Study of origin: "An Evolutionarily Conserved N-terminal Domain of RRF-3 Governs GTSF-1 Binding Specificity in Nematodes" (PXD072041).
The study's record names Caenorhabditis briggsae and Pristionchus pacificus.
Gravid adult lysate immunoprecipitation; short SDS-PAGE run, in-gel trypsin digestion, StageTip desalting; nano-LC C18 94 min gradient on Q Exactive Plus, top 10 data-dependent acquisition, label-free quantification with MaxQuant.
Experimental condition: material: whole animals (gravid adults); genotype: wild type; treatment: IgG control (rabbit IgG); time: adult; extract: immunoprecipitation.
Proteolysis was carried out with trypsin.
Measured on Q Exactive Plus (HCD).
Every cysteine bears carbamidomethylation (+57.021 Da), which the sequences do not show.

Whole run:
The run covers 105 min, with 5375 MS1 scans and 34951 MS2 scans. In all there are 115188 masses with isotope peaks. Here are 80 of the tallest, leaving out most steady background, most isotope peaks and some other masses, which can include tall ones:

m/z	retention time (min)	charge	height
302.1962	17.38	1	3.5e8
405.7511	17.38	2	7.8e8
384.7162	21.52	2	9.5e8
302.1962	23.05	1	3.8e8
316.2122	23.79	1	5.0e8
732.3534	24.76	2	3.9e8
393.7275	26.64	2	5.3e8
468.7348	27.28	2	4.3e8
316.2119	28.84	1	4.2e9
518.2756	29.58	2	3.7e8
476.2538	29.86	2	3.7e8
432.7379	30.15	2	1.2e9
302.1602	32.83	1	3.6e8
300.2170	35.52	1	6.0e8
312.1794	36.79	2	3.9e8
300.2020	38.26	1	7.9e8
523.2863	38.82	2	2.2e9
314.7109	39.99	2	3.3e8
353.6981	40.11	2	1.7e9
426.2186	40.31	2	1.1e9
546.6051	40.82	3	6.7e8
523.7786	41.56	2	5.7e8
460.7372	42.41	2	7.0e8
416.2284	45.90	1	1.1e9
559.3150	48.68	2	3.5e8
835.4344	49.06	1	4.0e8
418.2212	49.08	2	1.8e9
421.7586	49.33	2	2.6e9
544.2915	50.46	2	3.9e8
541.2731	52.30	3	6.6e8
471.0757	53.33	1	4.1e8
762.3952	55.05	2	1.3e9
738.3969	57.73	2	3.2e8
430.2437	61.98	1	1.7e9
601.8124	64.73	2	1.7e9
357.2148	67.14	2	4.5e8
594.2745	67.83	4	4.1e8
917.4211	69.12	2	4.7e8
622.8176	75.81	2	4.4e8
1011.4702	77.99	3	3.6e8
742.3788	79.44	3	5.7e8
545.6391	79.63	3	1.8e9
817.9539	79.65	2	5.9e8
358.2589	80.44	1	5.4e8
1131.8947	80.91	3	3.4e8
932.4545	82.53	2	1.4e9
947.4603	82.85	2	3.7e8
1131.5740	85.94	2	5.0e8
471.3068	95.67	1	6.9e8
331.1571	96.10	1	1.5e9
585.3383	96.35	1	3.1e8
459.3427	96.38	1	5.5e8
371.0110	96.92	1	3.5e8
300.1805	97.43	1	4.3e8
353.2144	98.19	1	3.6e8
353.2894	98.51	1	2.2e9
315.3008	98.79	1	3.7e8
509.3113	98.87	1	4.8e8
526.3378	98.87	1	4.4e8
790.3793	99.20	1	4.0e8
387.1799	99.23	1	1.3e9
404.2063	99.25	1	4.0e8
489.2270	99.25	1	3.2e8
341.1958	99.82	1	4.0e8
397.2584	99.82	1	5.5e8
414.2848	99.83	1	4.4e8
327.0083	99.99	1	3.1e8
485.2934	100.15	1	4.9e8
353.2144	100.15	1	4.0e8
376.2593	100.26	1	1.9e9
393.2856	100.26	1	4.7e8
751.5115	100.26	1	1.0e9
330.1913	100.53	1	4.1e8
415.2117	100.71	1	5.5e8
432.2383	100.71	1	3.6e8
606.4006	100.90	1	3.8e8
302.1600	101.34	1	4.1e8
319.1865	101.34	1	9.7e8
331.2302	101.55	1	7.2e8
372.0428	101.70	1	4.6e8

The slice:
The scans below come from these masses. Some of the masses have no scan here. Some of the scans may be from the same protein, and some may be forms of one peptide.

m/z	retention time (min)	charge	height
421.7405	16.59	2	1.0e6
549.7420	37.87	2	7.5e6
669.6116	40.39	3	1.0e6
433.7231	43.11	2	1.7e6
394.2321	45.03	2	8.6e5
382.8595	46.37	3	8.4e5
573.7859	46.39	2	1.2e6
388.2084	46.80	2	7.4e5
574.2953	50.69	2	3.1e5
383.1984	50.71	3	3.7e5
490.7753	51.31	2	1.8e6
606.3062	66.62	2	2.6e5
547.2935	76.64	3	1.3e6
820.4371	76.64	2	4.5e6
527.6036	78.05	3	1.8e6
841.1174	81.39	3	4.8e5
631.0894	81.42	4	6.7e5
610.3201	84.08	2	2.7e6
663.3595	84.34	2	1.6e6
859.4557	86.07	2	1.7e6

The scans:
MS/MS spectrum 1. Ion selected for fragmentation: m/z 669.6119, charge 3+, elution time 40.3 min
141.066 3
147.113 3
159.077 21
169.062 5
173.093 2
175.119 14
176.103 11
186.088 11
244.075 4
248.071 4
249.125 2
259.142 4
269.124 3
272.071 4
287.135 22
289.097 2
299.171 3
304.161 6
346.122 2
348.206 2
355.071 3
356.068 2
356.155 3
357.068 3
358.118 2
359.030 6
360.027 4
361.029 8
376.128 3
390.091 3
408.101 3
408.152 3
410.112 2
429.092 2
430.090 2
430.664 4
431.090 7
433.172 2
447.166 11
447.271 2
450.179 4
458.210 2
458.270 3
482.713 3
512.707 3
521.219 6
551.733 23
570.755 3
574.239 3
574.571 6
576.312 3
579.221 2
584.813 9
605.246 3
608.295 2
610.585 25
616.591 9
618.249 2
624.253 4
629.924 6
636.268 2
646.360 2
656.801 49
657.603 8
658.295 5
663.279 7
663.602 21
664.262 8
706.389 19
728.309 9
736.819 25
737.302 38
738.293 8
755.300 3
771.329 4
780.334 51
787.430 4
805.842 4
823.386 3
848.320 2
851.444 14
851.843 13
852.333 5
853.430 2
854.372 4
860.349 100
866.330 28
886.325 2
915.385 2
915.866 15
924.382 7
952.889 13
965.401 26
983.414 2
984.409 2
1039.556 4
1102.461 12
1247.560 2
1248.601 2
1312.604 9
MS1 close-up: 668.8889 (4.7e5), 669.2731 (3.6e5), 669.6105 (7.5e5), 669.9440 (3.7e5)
Peak annotations: -
Peptide call: unknown

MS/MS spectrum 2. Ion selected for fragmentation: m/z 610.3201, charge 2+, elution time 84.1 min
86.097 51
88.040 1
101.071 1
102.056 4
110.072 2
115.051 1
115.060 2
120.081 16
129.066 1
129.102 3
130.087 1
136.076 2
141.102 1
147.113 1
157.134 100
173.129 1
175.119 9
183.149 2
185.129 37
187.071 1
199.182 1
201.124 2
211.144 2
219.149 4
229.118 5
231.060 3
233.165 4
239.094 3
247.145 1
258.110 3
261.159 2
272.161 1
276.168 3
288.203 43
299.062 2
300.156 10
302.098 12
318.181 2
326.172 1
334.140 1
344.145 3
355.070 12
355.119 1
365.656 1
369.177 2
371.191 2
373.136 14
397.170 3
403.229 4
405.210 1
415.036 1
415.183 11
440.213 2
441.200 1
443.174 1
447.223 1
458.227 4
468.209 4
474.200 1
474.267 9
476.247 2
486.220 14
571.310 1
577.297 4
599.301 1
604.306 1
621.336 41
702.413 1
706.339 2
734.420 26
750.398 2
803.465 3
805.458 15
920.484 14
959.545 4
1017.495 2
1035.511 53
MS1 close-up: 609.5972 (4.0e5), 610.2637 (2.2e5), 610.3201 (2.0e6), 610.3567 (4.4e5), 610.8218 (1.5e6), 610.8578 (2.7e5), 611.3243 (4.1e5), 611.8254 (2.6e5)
Peak annotations:
a2	157.134
y9	1035.511
L/I immonium	86.097
y2	288.203
y5	621.336
b2	185.129
y6	734.420
F immonium	120.081
y7	805.458
b5	486.220
y8	920.484
internal-DDA	302.098
b4	415.183
b3	300.156
y1	175.119
y4	474.267
internal-ID	229.118
a5	458.227
y3	403.229
b5-H2O	468.209
internal-IF-CO	233.165
internal-DD	231.060
internal-IDD	344.145
b4-H2O	397.170
internal-IF	261.159
internal-ID-CO	201.124
y9-H2O	1017.495
b6	599.301
internal-DAIF	447.223
internal-FAD	334.140
internal-DA	187.071
D immonium	88.040
a6	571.310
a3	272.161
y5-NH3	604.306
Peptide call: AIDDAIFADIR, almost certain
Source protein: Aldehyde dehydrogenase (WBGene00095174, A0A454XKW4, Pristionchus pacificus)

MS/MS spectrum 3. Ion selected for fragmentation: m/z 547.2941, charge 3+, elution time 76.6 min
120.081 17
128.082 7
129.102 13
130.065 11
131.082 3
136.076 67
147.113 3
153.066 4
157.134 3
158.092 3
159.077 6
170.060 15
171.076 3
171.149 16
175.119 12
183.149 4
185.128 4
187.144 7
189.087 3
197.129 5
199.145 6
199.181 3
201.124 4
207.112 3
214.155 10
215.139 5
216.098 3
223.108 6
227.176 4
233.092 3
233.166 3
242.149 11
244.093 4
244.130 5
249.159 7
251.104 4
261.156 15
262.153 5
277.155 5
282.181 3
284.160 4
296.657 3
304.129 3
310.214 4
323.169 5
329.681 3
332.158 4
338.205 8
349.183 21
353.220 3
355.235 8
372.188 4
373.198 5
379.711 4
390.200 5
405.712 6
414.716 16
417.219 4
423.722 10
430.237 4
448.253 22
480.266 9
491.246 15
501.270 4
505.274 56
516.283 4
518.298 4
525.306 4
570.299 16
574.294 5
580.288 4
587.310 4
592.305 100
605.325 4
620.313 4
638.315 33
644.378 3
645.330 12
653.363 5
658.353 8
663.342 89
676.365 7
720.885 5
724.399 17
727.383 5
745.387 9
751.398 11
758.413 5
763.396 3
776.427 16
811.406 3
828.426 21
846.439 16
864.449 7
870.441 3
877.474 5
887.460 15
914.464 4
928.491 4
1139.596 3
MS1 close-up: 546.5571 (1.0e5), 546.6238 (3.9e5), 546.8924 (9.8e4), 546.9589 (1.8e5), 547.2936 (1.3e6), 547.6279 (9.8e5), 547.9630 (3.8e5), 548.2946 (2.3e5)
Peak annotations:
Y immonium	136.076
y5	638.315
b7	724.399
F immonium	120.081
y4	491.246
b8	887.460
y2	261.156
y1-H2O	129.102
y6	751.398
b6	653.363
y3	390.200
y2-NH3	244.130
internal-PLAAY	516.283
y7	914.464
b3	372.188
b2	244.093
internal-PLA	282.181
y1	147.113
y2++	131.082
a2	216.098
internal-PLAA	353.220
b8-NH3	870.441
Peptide call: NEKPLAAYIFTENK as its M+2 isotope, almost certain
Source protein: Aldehyde dehydrogenase (WBGene00095174, A0A454XKW4, Pristionchus pacificus)

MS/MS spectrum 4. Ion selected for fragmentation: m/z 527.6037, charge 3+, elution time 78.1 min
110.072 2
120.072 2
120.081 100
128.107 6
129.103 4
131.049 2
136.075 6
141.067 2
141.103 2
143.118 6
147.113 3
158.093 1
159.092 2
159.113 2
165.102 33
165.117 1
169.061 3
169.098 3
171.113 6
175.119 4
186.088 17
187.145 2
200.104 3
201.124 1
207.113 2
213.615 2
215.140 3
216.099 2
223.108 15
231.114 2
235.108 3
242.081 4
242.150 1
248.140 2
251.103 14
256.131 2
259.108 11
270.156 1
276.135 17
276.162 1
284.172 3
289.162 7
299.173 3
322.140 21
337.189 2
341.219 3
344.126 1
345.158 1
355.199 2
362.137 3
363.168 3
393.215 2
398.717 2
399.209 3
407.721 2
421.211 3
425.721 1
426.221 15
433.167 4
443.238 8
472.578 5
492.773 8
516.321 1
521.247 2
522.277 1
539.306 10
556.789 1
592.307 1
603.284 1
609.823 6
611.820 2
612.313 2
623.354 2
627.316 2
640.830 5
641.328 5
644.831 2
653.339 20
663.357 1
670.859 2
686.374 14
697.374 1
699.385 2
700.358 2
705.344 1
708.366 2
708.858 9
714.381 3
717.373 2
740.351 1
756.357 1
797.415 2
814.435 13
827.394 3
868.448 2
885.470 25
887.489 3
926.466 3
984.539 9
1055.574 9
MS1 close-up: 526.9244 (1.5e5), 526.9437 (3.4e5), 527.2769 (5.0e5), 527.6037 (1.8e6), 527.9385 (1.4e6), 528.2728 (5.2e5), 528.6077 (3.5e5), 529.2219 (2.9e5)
Peak annotations:
F immonium	120.081
y7	885.470
internal-SYA	322.140
y11++	653.339
b2	276.135
internal-SY-CO	223.108
y3	426.221
y5	686.374
internal-SY	251.103
y6	814.435
b2-NH3	259.108
y4	539.306
y12-NH3++	708.858
y8	984.539
y9	1055.574
y8++	492.773
y7++	443.238
y2	289.162
y10++	609.823
internal-AV	171.113
Y immonium	136.075
internal-AV-CO	143.118
y1	175.119
internal-YA	235.108
y6-NH3++	399.209
internal-AQ	200.104
internal-VAQ	299.173
b3	363.168
internal-SYAV	421.211
y7-NH3	868.448
a2	248.140
y11-NH3++	644.831
H immonium	110.072
internal-YA-CO	207.113
y12-H2O++	708.366
internal-QS	216.099
y12++	717.373
y3++	213.615
y6++	407.721
b3-H2O	345.158
y4++	270.156
y4-NH3	522.277
y1-NH3	158.093
internal-AVA	242.150
Peptide call: FQSYAVAQFLHNR, almost certain
Source protein: Acr-14 (WBGene00114769, A0A2A6CIV9, Pristionchus pacificus)

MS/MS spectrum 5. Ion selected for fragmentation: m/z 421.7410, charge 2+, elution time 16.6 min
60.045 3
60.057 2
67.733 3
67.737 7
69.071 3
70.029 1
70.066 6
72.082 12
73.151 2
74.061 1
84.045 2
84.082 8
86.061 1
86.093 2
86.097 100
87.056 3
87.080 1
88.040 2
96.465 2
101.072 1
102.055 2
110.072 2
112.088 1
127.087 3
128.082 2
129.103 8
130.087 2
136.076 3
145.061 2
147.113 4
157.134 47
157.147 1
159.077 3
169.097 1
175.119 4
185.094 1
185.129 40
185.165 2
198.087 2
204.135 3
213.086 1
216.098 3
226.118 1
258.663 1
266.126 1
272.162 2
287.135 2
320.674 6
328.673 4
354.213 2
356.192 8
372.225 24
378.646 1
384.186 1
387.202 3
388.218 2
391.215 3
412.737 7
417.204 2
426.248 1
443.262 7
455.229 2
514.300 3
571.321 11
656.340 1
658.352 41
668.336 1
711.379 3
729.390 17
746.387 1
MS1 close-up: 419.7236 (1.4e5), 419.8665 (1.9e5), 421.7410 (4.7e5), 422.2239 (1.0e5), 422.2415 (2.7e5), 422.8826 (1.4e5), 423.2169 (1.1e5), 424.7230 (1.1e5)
Peak annotations:
L/I immonium	86.097
a2	157.134
y8	658.352
b2	185.129
y4	372.225
y9	729.390
y7	571.321
y1-H2O	129.103
y9-H2O++	356.192
K-NH3 immonium	84.082
parent-H2O++	412.737
y5	443.262
P immonium	70.066
y8-H2O++	320.674
y1	147.113
y2	204.135
internal-AS	159.077
S immonium	60.045
y9-H2O	711.379
internal-ASG	216.098
y6	514.300
internal-ASGA	287.135
b3	272.162
internal-ASG-H2O	198.087
internal-SG	145.061
y1-NH3	130.087
y4-H2O	354.213
internal-PAG	226.118
internal-AP	169.097
Peptide call: IASGAAPAGK, almost certain
Source protein: Acr-14 (WBGene00114769, A0A2A6CIV9, Pristionchus pacificus)

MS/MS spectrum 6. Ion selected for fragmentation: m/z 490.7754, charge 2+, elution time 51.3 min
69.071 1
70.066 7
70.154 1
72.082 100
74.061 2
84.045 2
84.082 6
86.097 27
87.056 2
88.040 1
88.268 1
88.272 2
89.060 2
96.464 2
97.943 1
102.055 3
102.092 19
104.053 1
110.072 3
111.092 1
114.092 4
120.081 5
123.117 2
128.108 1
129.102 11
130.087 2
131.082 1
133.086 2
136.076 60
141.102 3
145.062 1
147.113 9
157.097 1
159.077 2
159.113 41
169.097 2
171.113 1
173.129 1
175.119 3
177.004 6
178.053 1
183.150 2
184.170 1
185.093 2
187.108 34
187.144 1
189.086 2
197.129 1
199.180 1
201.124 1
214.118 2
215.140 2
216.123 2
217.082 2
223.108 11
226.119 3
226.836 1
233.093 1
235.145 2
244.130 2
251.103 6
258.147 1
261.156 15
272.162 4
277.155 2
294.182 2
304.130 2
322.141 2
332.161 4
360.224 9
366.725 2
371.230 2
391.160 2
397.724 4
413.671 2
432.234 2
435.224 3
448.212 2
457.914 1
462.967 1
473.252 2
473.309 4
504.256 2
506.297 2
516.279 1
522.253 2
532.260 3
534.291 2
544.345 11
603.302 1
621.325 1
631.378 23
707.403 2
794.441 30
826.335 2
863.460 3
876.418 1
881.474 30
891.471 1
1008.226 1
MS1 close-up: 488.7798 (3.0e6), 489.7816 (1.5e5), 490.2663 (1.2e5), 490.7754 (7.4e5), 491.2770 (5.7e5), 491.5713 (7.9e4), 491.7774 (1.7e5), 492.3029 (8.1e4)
Peak annotations:
V immonium	72.082
Y immonium	136.076
a2	159.113
b2	187.108
y8	881.474
y7	794.441
L/I immonium	86.097
y6	631.378
y2	261.156
y5	544.345
y1-H2O	129.102
internal-SY-CO	223.108
y3	360.224
y1	147.113
K-NH3 immonium	84.082
internal-SY	251.103
y4	473.309
internal-SAL	272.162
y7++	397.724
b3-H2O	332.161
y8-H2O	863.460
internal-YSAL	435.224
y8-H2O++	432.234
N immonium	87.056
internal-SA	159.077
internal-YSA-H2O	304.130
y1-NH3	130.087
internal-SALV	371.230
b2-H2O	169.097
y2-NH3	244.130
internal-VN	214.118
internal-YSA	322.141
b6	621.325
internal-SA-CO	131.082
internal-SY-H2O	233.093
Peptide call: VSYSALVNK, almost certain
Source protein: Aldehyde dehydrogenase (WBGene00095174, A0A454XKW4, Pristionchus pacificus)

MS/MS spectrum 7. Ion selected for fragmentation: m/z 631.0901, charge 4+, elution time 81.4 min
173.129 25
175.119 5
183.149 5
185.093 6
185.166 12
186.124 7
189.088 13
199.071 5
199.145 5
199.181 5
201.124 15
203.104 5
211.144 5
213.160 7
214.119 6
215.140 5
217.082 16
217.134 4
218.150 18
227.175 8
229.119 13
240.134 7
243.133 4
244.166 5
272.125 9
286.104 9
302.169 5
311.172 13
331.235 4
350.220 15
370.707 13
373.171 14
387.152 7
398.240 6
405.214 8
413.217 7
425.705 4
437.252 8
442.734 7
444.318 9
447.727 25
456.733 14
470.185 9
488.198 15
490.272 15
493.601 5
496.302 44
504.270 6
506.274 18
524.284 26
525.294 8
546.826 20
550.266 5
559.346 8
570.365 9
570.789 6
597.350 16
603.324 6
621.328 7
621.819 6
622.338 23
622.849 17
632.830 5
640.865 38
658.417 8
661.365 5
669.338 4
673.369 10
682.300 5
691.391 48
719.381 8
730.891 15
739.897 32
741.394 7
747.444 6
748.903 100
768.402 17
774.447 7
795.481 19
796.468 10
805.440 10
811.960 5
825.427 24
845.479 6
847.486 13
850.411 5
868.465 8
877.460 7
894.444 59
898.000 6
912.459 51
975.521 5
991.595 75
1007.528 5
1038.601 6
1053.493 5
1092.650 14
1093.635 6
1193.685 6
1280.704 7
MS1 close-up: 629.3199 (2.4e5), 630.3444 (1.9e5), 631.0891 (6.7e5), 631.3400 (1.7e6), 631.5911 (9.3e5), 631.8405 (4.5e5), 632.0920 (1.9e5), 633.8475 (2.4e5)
Peak annotations:
y14++	748.903
y9	991.595
b9-H2O	894.444
b9	912.459
y13++	691.391
y9++	496.302
y12++	640.865
y14-H2O++	739.897
b5	524.284
b9-H2O++	447.727
b8	825.427
y10++	546.826
y7	795.481
b5-H2O	506.274
y2	218.150
b7	768.402
y11++	597.350
internal-DT	217.082
y2-NH3	201.124
b3	350.220
b9++	456.733
internal-GSID	373.171
y10	1092.650
internal-TS	189.088
b6++	311.172
internal-ID	229.119
a2	185.166
y15++	805.440
internal-SSP	272.125
y4	444.318
y6	658.417
y17-H2O++	868.465
y5	559.346
internal-LL	227.175
b4	437.252
internal-FGSI	405.214
b8++	413.217
b2	213.160
y7++	398.240
b6-H2O	603.324
y11	1193.685
internal-SP	185.093
b11++	570.789
b10-H2O++	504.270
b6-H2O++	302.169
internal-TT	203.104
internal-DT-H2O	199.071
b10-H2O	1007.528
internal-PVHVDL	661.365
internal-LL-CO	199.181
y3	331.235
Peptide call: VIHSSPFGSIDTSTTPVHVDLLAK, almost certain
Source protein: Acr-14 (WBGene00114769, A0A2A6CIV9, Pristionchus pacificus)

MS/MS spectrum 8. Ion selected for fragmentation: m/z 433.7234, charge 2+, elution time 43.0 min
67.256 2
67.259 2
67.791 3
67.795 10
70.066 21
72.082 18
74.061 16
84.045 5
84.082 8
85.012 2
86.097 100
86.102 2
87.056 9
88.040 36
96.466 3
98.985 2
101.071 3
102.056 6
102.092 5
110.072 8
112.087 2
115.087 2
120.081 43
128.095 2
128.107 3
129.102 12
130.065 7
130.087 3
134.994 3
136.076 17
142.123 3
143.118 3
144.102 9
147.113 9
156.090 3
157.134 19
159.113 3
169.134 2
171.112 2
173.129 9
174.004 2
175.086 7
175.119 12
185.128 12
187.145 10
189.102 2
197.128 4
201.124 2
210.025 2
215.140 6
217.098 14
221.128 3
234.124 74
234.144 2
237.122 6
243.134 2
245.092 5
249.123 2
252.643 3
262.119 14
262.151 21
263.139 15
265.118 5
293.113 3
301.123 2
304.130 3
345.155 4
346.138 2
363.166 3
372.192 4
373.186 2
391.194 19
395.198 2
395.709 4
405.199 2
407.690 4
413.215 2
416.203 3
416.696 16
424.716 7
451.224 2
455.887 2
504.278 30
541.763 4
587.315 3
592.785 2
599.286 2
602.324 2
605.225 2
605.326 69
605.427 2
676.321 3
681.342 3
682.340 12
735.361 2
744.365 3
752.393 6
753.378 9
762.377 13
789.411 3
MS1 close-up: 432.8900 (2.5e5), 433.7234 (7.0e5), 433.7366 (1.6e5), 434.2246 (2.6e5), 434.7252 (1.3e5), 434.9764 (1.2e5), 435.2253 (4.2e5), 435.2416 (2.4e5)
Peak annotations:
L/I immonium	86.097
a2	234.124
y5	605.326
F immonium	120.081
y4	504.278
y2	262.151
y3	391.194
T immonium	74.061
b2	262.119
y1	175.119
internal-TI-CO	187.145
a1	87.056
parent-H2O++	424.716
E immonium	102.056
internal-TI	215.140
y6	752.393
b2-NH3	245.092
E-H2O immonium	84.045
internal-TI-H2O	197.128
b3-H2O	345.155
internal-FT-CO	221.128
b3	363.166
y4++	252.643
y5-H2O	587.315
R-NH3 immonium	112.087
internal-FT	249.123
b3-NH3	346.138
internal-IE	243.134
y3-H2O	373.186
y6-NH3	735.361
Peptide call: NFTIESR, highly likely
Source protein: Mup-2 (WBGene00100668, A0A2A6C2A4, Pristionchus pacificus)

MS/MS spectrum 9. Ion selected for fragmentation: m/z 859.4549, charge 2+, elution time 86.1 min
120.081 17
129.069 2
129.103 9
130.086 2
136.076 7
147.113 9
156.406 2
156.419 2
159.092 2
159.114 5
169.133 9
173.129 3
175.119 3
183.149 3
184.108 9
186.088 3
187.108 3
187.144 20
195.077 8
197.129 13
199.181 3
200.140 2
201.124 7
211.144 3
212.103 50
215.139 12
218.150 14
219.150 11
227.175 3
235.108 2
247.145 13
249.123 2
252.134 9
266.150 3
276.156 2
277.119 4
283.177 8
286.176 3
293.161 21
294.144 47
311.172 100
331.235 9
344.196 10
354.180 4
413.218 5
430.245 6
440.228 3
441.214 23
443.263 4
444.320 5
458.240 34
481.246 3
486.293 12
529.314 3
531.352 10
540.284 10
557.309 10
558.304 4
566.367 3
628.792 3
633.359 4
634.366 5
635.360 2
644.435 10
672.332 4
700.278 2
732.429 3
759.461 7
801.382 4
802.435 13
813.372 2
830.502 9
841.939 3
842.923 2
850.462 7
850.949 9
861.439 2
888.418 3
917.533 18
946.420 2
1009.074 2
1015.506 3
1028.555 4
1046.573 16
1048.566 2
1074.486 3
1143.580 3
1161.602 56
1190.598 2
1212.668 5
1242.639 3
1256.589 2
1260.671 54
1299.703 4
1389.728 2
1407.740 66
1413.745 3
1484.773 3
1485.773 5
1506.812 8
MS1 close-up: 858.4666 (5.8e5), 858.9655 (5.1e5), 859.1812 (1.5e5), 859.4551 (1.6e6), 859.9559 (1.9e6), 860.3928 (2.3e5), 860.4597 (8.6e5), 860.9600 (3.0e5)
Peak annotations:
b3	311.172
y13	1407.740
y11	1161.602
y12	1260.671
b2	212.103
b3-NH3	294.144
b4	458.240
b4-NH3	441.214
b3-H2O	293.161
y9	917.533
F immonium	120.081
y10	1046.573
y2	218.150
y15++	802.435
internal-PV	197.129
internal-VF	247.145
internal-VF-CO	219.150
b5-NH3	540.284
y6	644.435
y5	531.352
internal-PVF	344.196
b5	557.309
y1	147.113
parent-NH3++	850.949
a2	184.108
y3	331.235
internal-PV-CO	169.133
y8	830.502
y1-H2O	129.103
b2-NH3	195.077
a3	283.177
y14	1506.812
y2-NH3	201.124
y7	759.461
a4	430.245
y4	444.320
b7	801.382
y10-H2O	1028.555
internal-PVFV	443.263
b6	672.332
a5	529.314
internal-LL	227.175
internal-LL-CO	199.181
b4-H2O	440.228
b8	888.418
b10	1074.486
y13-H2O	1389.728
y1-NH3	130.086
b12-H2O	1256.589
y2-H2O	200.140
Peptide call: NPVFVDESADLSLLAK, almost certain
Source protein: Aldehyde dehydrogenase (WBGene00095174, A0A454XKW4, Pristionchus pacificus)

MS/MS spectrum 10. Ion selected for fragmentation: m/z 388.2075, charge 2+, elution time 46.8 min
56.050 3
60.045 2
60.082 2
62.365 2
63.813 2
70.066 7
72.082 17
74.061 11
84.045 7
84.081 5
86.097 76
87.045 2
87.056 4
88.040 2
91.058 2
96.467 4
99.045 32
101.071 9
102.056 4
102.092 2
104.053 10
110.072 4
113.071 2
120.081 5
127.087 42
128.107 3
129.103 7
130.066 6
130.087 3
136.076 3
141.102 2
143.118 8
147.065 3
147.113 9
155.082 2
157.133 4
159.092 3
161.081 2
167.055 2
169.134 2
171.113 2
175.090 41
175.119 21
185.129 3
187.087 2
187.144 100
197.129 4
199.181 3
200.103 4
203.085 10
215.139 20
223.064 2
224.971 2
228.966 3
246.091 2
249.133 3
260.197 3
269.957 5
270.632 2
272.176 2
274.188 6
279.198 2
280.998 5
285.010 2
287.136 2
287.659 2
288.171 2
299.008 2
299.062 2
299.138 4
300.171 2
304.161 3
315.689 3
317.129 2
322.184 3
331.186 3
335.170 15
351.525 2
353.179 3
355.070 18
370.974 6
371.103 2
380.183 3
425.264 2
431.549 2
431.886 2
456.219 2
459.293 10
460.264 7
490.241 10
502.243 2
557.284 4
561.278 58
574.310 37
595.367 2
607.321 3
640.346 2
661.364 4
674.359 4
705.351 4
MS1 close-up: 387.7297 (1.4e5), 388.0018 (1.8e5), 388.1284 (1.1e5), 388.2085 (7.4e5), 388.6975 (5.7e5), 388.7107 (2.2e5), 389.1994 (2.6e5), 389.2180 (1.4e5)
Peak annotations: -
Peptide call: no reliable match

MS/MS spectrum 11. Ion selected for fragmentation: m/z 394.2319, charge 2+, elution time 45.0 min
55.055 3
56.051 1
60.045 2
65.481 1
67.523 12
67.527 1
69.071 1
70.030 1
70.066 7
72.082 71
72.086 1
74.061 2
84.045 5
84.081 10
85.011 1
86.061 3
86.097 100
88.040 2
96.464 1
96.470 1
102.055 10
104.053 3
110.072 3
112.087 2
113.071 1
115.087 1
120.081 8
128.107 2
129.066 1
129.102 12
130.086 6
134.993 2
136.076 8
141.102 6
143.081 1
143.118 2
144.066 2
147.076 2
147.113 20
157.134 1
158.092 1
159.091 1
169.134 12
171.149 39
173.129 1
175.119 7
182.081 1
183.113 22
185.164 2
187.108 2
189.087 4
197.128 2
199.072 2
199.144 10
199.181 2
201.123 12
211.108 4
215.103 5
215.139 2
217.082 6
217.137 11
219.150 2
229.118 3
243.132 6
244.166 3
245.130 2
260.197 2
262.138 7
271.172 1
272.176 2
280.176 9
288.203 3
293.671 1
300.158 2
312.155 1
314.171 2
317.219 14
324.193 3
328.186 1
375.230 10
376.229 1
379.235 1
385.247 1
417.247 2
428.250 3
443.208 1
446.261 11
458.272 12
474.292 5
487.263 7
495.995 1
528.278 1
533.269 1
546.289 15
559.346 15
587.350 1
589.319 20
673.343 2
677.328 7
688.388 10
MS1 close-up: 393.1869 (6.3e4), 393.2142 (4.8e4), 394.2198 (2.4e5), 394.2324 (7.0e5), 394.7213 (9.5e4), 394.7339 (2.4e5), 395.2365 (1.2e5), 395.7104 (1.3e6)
Peak annotations:
L/I immonium	86.097
V immonium	72.082
a2	171.149
y1	147.113
y5	589.319
y1-H2O	129.102
internal-LD-CO	201.123
b2	199.144
y6	688.388
K-NH3 immonium	84.081
y2	262.138
y1-NH3	130.086
internal-VD	215.103
y4	474.292
internal-LD	229.118
b3	314.171
internal-VD-CO	187.108
D immonium	88.040
internal-DVL	328.186
Peptide call: VVDVLDK, highly likely
Source protein: Maoc-1 (WBGene00274495, A0A454Y674, Pristionchus pacificus)

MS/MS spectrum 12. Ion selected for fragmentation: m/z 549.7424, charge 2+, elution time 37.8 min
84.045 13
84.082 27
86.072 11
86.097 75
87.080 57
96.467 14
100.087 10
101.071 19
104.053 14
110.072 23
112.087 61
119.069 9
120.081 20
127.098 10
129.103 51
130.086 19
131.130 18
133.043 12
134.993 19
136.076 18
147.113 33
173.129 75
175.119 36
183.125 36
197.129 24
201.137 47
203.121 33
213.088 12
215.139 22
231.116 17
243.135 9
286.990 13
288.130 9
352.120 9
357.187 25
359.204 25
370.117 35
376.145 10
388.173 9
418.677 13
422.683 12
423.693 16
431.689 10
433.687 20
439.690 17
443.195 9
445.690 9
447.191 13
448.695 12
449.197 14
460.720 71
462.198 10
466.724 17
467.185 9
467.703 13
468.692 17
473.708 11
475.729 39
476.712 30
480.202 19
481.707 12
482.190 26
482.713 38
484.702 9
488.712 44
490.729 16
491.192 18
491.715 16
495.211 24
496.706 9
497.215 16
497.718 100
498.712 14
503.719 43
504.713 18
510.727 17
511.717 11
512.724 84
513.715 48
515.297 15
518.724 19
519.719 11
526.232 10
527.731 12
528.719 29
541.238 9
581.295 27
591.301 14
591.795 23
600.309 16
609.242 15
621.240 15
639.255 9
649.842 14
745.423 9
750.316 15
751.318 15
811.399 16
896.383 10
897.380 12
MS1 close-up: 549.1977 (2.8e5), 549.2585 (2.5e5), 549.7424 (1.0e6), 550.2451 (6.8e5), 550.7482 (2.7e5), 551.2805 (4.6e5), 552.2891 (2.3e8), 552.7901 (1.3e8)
Peak annotations: -
Peptide call: unassigned

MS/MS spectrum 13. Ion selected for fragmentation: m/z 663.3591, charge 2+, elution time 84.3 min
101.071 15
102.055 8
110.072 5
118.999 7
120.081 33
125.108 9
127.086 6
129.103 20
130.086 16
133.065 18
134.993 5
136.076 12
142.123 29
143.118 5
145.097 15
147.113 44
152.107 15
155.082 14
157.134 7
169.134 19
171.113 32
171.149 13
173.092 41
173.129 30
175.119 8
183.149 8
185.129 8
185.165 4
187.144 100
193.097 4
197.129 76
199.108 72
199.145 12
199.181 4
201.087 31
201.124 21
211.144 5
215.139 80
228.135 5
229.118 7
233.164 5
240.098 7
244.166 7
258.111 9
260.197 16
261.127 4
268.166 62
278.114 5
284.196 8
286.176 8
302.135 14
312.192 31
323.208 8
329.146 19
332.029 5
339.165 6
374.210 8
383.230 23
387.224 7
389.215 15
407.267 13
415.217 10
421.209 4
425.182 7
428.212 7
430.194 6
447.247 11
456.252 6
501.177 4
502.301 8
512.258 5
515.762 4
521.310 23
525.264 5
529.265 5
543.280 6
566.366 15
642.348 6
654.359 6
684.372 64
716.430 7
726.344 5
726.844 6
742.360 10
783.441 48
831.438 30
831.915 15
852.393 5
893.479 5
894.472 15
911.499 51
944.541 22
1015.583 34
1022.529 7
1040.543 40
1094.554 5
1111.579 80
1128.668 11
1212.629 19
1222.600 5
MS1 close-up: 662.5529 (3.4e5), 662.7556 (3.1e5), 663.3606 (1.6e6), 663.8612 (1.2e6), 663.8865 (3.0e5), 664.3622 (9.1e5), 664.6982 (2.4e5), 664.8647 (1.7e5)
Peak annotations:
a2	187.144
y9	1111.579
b2	215.139
b2-H2O	197.129
y5	684.372
b3-H2O	268.166
y7	911.499
y6	783.441
y1	147.113
internal-TA	173.092
y8	1040.543
F immonium	120.081
internal-AE	201.087
y4	521.310
y1-H2O	129.103
internal-AEQ	329.146
y10	1212.629
y1-NH3	130.086
y2	260.197
y7-NH3	894.472
internal-TA-CO	145.097
Q immonium	101.071
internal-TA-H2O	155.082
internal-TAE	302.135
y3	407.267
Y immonium	136.076
b4	415.217
internal-EQ	258.111
E immonium	102.055
b3	286.176
internal-EQ-H2O	240.098
a4	387.224
internal-YNF	425.182
internal-AEQV	428.212
y8-H2O	1022.529
internal-TAEQ	430.194
y7++	456.252
parent-H2O++	654.359
b5	543.280
b6	642.348
b5-H2O	525.264
y9-NH3	1094.554
internal-QV	228.135
internal-YN	278.114
y8-NH3++	512.258
Peptide call: LTAEQVYNFIK, almost certain
Source protein: Acr-14 (WBGene00114769, A0A2A6CIV9, Pristionchus pacificus)

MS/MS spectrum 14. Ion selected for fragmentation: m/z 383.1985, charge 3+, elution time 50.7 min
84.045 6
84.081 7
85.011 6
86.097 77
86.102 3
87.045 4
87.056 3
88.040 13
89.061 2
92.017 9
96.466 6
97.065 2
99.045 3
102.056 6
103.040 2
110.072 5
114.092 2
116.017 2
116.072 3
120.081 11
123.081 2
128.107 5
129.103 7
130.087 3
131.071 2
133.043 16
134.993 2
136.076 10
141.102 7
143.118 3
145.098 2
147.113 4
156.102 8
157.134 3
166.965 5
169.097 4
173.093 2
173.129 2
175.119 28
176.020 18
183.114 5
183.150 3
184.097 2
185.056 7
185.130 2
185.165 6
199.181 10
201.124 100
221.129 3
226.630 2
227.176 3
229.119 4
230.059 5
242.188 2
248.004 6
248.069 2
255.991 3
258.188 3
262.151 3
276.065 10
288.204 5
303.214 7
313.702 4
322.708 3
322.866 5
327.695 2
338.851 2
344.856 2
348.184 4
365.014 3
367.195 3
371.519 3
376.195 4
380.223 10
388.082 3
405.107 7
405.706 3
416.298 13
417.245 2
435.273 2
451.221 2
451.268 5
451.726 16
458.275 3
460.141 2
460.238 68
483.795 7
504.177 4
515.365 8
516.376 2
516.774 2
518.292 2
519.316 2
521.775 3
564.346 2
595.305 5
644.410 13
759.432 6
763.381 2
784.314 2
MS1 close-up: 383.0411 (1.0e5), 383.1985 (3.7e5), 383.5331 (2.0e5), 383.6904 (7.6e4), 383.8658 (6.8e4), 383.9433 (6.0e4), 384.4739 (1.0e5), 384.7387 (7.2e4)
Peak annotations:
a2	201.124
L/I immonium	86.097
y7++	460.238
y1	175.119
y7-NH3++	451.726
C(cam) immonium	133.043
a1	88.040
y3	416.298
y5	644.410
y6++	380.223
internal-CD	276.065
y4	515.365
internal-CDE	405.107
y2	303.214
K-NH3 immonium	84.081
E-H2O immonium	84.045
E immonium	102.056
y6	759.432
b2	229.119
y5-H2O++	313.702
b4	504.177
y5++	322.708
y4++	258.188
y8+++	344.856
y8++	516.774
internal-IK	242.188
internal-CD-CO	248.069
Peptide call: DICDEVIKR, almost certain
Source protein: Acr-14 (WBGene00114769, A0A2A6CIV9, Pristionchus pacificus)

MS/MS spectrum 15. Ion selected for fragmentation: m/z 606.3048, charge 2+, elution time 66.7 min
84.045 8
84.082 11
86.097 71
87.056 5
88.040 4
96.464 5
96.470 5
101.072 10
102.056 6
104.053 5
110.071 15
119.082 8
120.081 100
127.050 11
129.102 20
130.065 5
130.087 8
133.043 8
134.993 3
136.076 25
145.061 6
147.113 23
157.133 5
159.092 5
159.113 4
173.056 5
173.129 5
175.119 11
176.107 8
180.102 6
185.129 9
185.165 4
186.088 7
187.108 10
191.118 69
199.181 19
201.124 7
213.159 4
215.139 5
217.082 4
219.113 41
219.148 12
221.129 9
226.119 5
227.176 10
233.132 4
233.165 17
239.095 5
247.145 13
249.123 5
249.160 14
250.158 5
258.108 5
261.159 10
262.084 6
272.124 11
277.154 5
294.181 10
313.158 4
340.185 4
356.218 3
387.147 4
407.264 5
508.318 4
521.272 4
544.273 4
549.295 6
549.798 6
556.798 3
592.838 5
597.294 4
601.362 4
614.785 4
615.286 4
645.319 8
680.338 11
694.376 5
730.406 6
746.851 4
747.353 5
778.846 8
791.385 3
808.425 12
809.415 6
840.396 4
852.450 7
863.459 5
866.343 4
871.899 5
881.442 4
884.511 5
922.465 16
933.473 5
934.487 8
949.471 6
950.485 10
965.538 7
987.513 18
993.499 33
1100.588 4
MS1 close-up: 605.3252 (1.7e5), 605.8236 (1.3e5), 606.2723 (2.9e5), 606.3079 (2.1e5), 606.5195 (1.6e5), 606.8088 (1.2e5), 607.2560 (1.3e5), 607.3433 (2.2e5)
Peak annotations:
F immonium	120.081
L/I immonium	86.097
a2	191.118
b2	219.113
y9	993.499
y1	147.113
y1-H2O	129.102
internal-LF-CO	233.165
y8	922.465
y7	808.425
K-NH3 immonium	84.082
internal-LF	261.159
y2	294.181
y1-NH3	130.087
internal-AN	186.088
N immonium	87.056
y3	407.264
y6	694.376
internal-TL	215.139
y2-NH3	277.154
y4	508.318
parent-H2O++	597.294
D immonium	88.040
y7-NH3	791.385
Peptide call: AFANNDATLFK, almost certain
Source protein: Maoc-1 (WBGene00274495, A0A454Y674, Pristionchus pacificus)

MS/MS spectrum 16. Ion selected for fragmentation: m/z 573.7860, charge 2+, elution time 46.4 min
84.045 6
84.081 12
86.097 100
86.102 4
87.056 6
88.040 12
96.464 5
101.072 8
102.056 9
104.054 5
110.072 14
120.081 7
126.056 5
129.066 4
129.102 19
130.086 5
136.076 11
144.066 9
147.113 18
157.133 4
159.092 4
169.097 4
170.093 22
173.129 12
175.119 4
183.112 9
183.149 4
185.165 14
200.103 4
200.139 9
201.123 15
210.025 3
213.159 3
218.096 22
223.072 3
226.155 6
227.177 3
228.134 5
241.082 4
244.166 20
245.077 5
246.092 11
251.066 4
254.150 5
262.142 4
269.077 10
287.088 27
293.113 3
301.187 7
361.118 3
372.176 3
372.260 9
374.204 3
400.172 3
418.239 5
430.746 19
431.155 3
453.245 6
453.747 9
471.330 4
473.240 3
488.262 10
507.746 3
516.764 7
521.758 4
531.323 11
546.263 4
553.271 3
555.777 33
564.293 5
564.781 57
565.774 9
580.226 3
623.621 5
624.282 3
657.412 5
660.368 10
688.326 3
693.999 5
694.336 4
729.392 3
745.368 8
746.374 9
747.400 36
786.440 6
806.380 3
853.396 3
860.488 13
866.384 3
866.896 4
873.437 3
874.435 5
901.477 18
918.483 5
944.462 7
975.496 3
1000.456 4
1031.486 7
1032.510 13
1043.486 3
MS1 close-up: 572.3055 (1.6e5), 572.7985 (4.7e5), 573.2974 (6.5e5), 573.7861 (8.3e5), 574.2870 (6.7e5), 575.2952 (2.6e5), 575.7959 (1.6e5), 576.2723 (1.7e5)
Peak annotations:
parent-H2O++	564.781
a2	218.096
y2	244.166
y1-H2O	129.102
y7	901.477
y1	147.113
y8	1032.510
K-NH3 immonium	84.081
D immonium	88.040
b2	246.092
E immonium	102.056
y3	372.260
y8++	516.764
E-H2O immonium	84.045
a1	87.056
y2-H2O	226.155
y1-NH3	130.086
M immonium	104.054
y5	657.412
b8	1000.456
y4	471.330
W immonium	159.092
internal-DEW	431.155
b3	361.118
Peptide call: NMDEWVKPK, almost certain
Source protein: Aldehyde dehydrogenase (WBGene00095174, A0A454XKW4, Pristionchus pacificus)

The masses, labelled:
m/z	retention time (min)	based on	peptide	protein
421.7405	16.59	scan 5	IASGAAPAGK	Acr-14 (A0A2A6CIV9)
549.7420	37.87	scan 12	unassigned	-
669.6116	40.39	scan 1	unassigned	-
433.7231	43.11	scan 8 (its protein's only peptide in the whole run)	NFTIESR	Mup-2 (A0A2A6C2A4) (rests on one peptide)
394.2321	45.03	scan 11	VVDVLDK	Maoc-1 (A0A454Y674)
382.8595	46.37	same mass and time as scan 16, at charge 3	NMDEWVKPK	Aldehyde dehydrogenase (A0A454XKW4)
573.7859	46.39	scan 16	NMDEWVKPK	Aldehyde dehydrogenase (A0A454XKW4)
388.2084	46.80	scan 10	unassigned	-
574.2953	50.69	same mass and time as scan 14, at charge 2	DICDEVIKR	Acr-14 (A0A2A6CIV9)
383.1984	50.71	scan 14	DICDEVIKR	Acr-14 (A0A2A6CIV9)
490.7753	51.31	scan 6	VSYSALVNK	Aldehyde dehydrogenase (A0A454XKW4)
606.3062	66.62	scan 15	AFANNDATLFK	Maoc-1 (A0A454Y674)
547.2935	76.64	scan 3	NEKPLAAYIFTENK as its M+2 isotope	Aldehyde dehydrogenase (A0A454XKW4)
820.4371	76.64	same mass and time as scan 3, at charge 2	NEKPLAAYIFTENK as its M+2 isotope	Aldehyde dehydrogenase (A0A454XKW4)
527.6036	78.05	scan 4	FQSYAVAQFLHNR	Acr-14 (A0A2A6CIV9)
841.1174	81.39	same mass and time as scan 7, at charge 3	VIHSSPFGSIDTSTTPVHVDLLAK	Acr-14 (A0A2A6CIV9)
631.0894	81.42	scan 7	VIHSSPFGSIDTSTTPVHVDLLAK	Acr-14 (A0A2A6CIV9)
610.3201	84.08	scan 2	AIDDAIFADIR	Aldehyde dehydrogenase (A0A454XKW4)
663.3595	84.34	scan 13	LTAEQVYNFIK	Acr-14 (A0A2A6CIV9)
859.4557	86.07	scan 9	NPVFVDESADLSLLAK	Aldehyde dehydrogenase (A0A454XKW4)

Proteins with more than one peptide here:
- Scans 2, 3, 6, 9 and 16: 5 peptides of Aldehyde dehydrogenase (WBGene00095174, A0A454XKW4, Pristionchus pacificus). These scans cover residues 2-10, 43-53, 75-83, 216-231 and 361-374 of its 442 residues.
- Scans 4, 5, 7, 13 and 14: 5 peptides of Acr-14 (WBGene00114769, A0A2A6CIV9, Pristionchus pacificus). These scans cover residues 2-25, 56-68, 314-332 and 495-505 of its 1188 residues.
- Scans 11 and 15: 2 peptides of Maoc-1 (WBGene00274495, A0A454Y674, Pristionchus pacificus). These scans cover residues 103-109 and 224-234 of its 293 residues.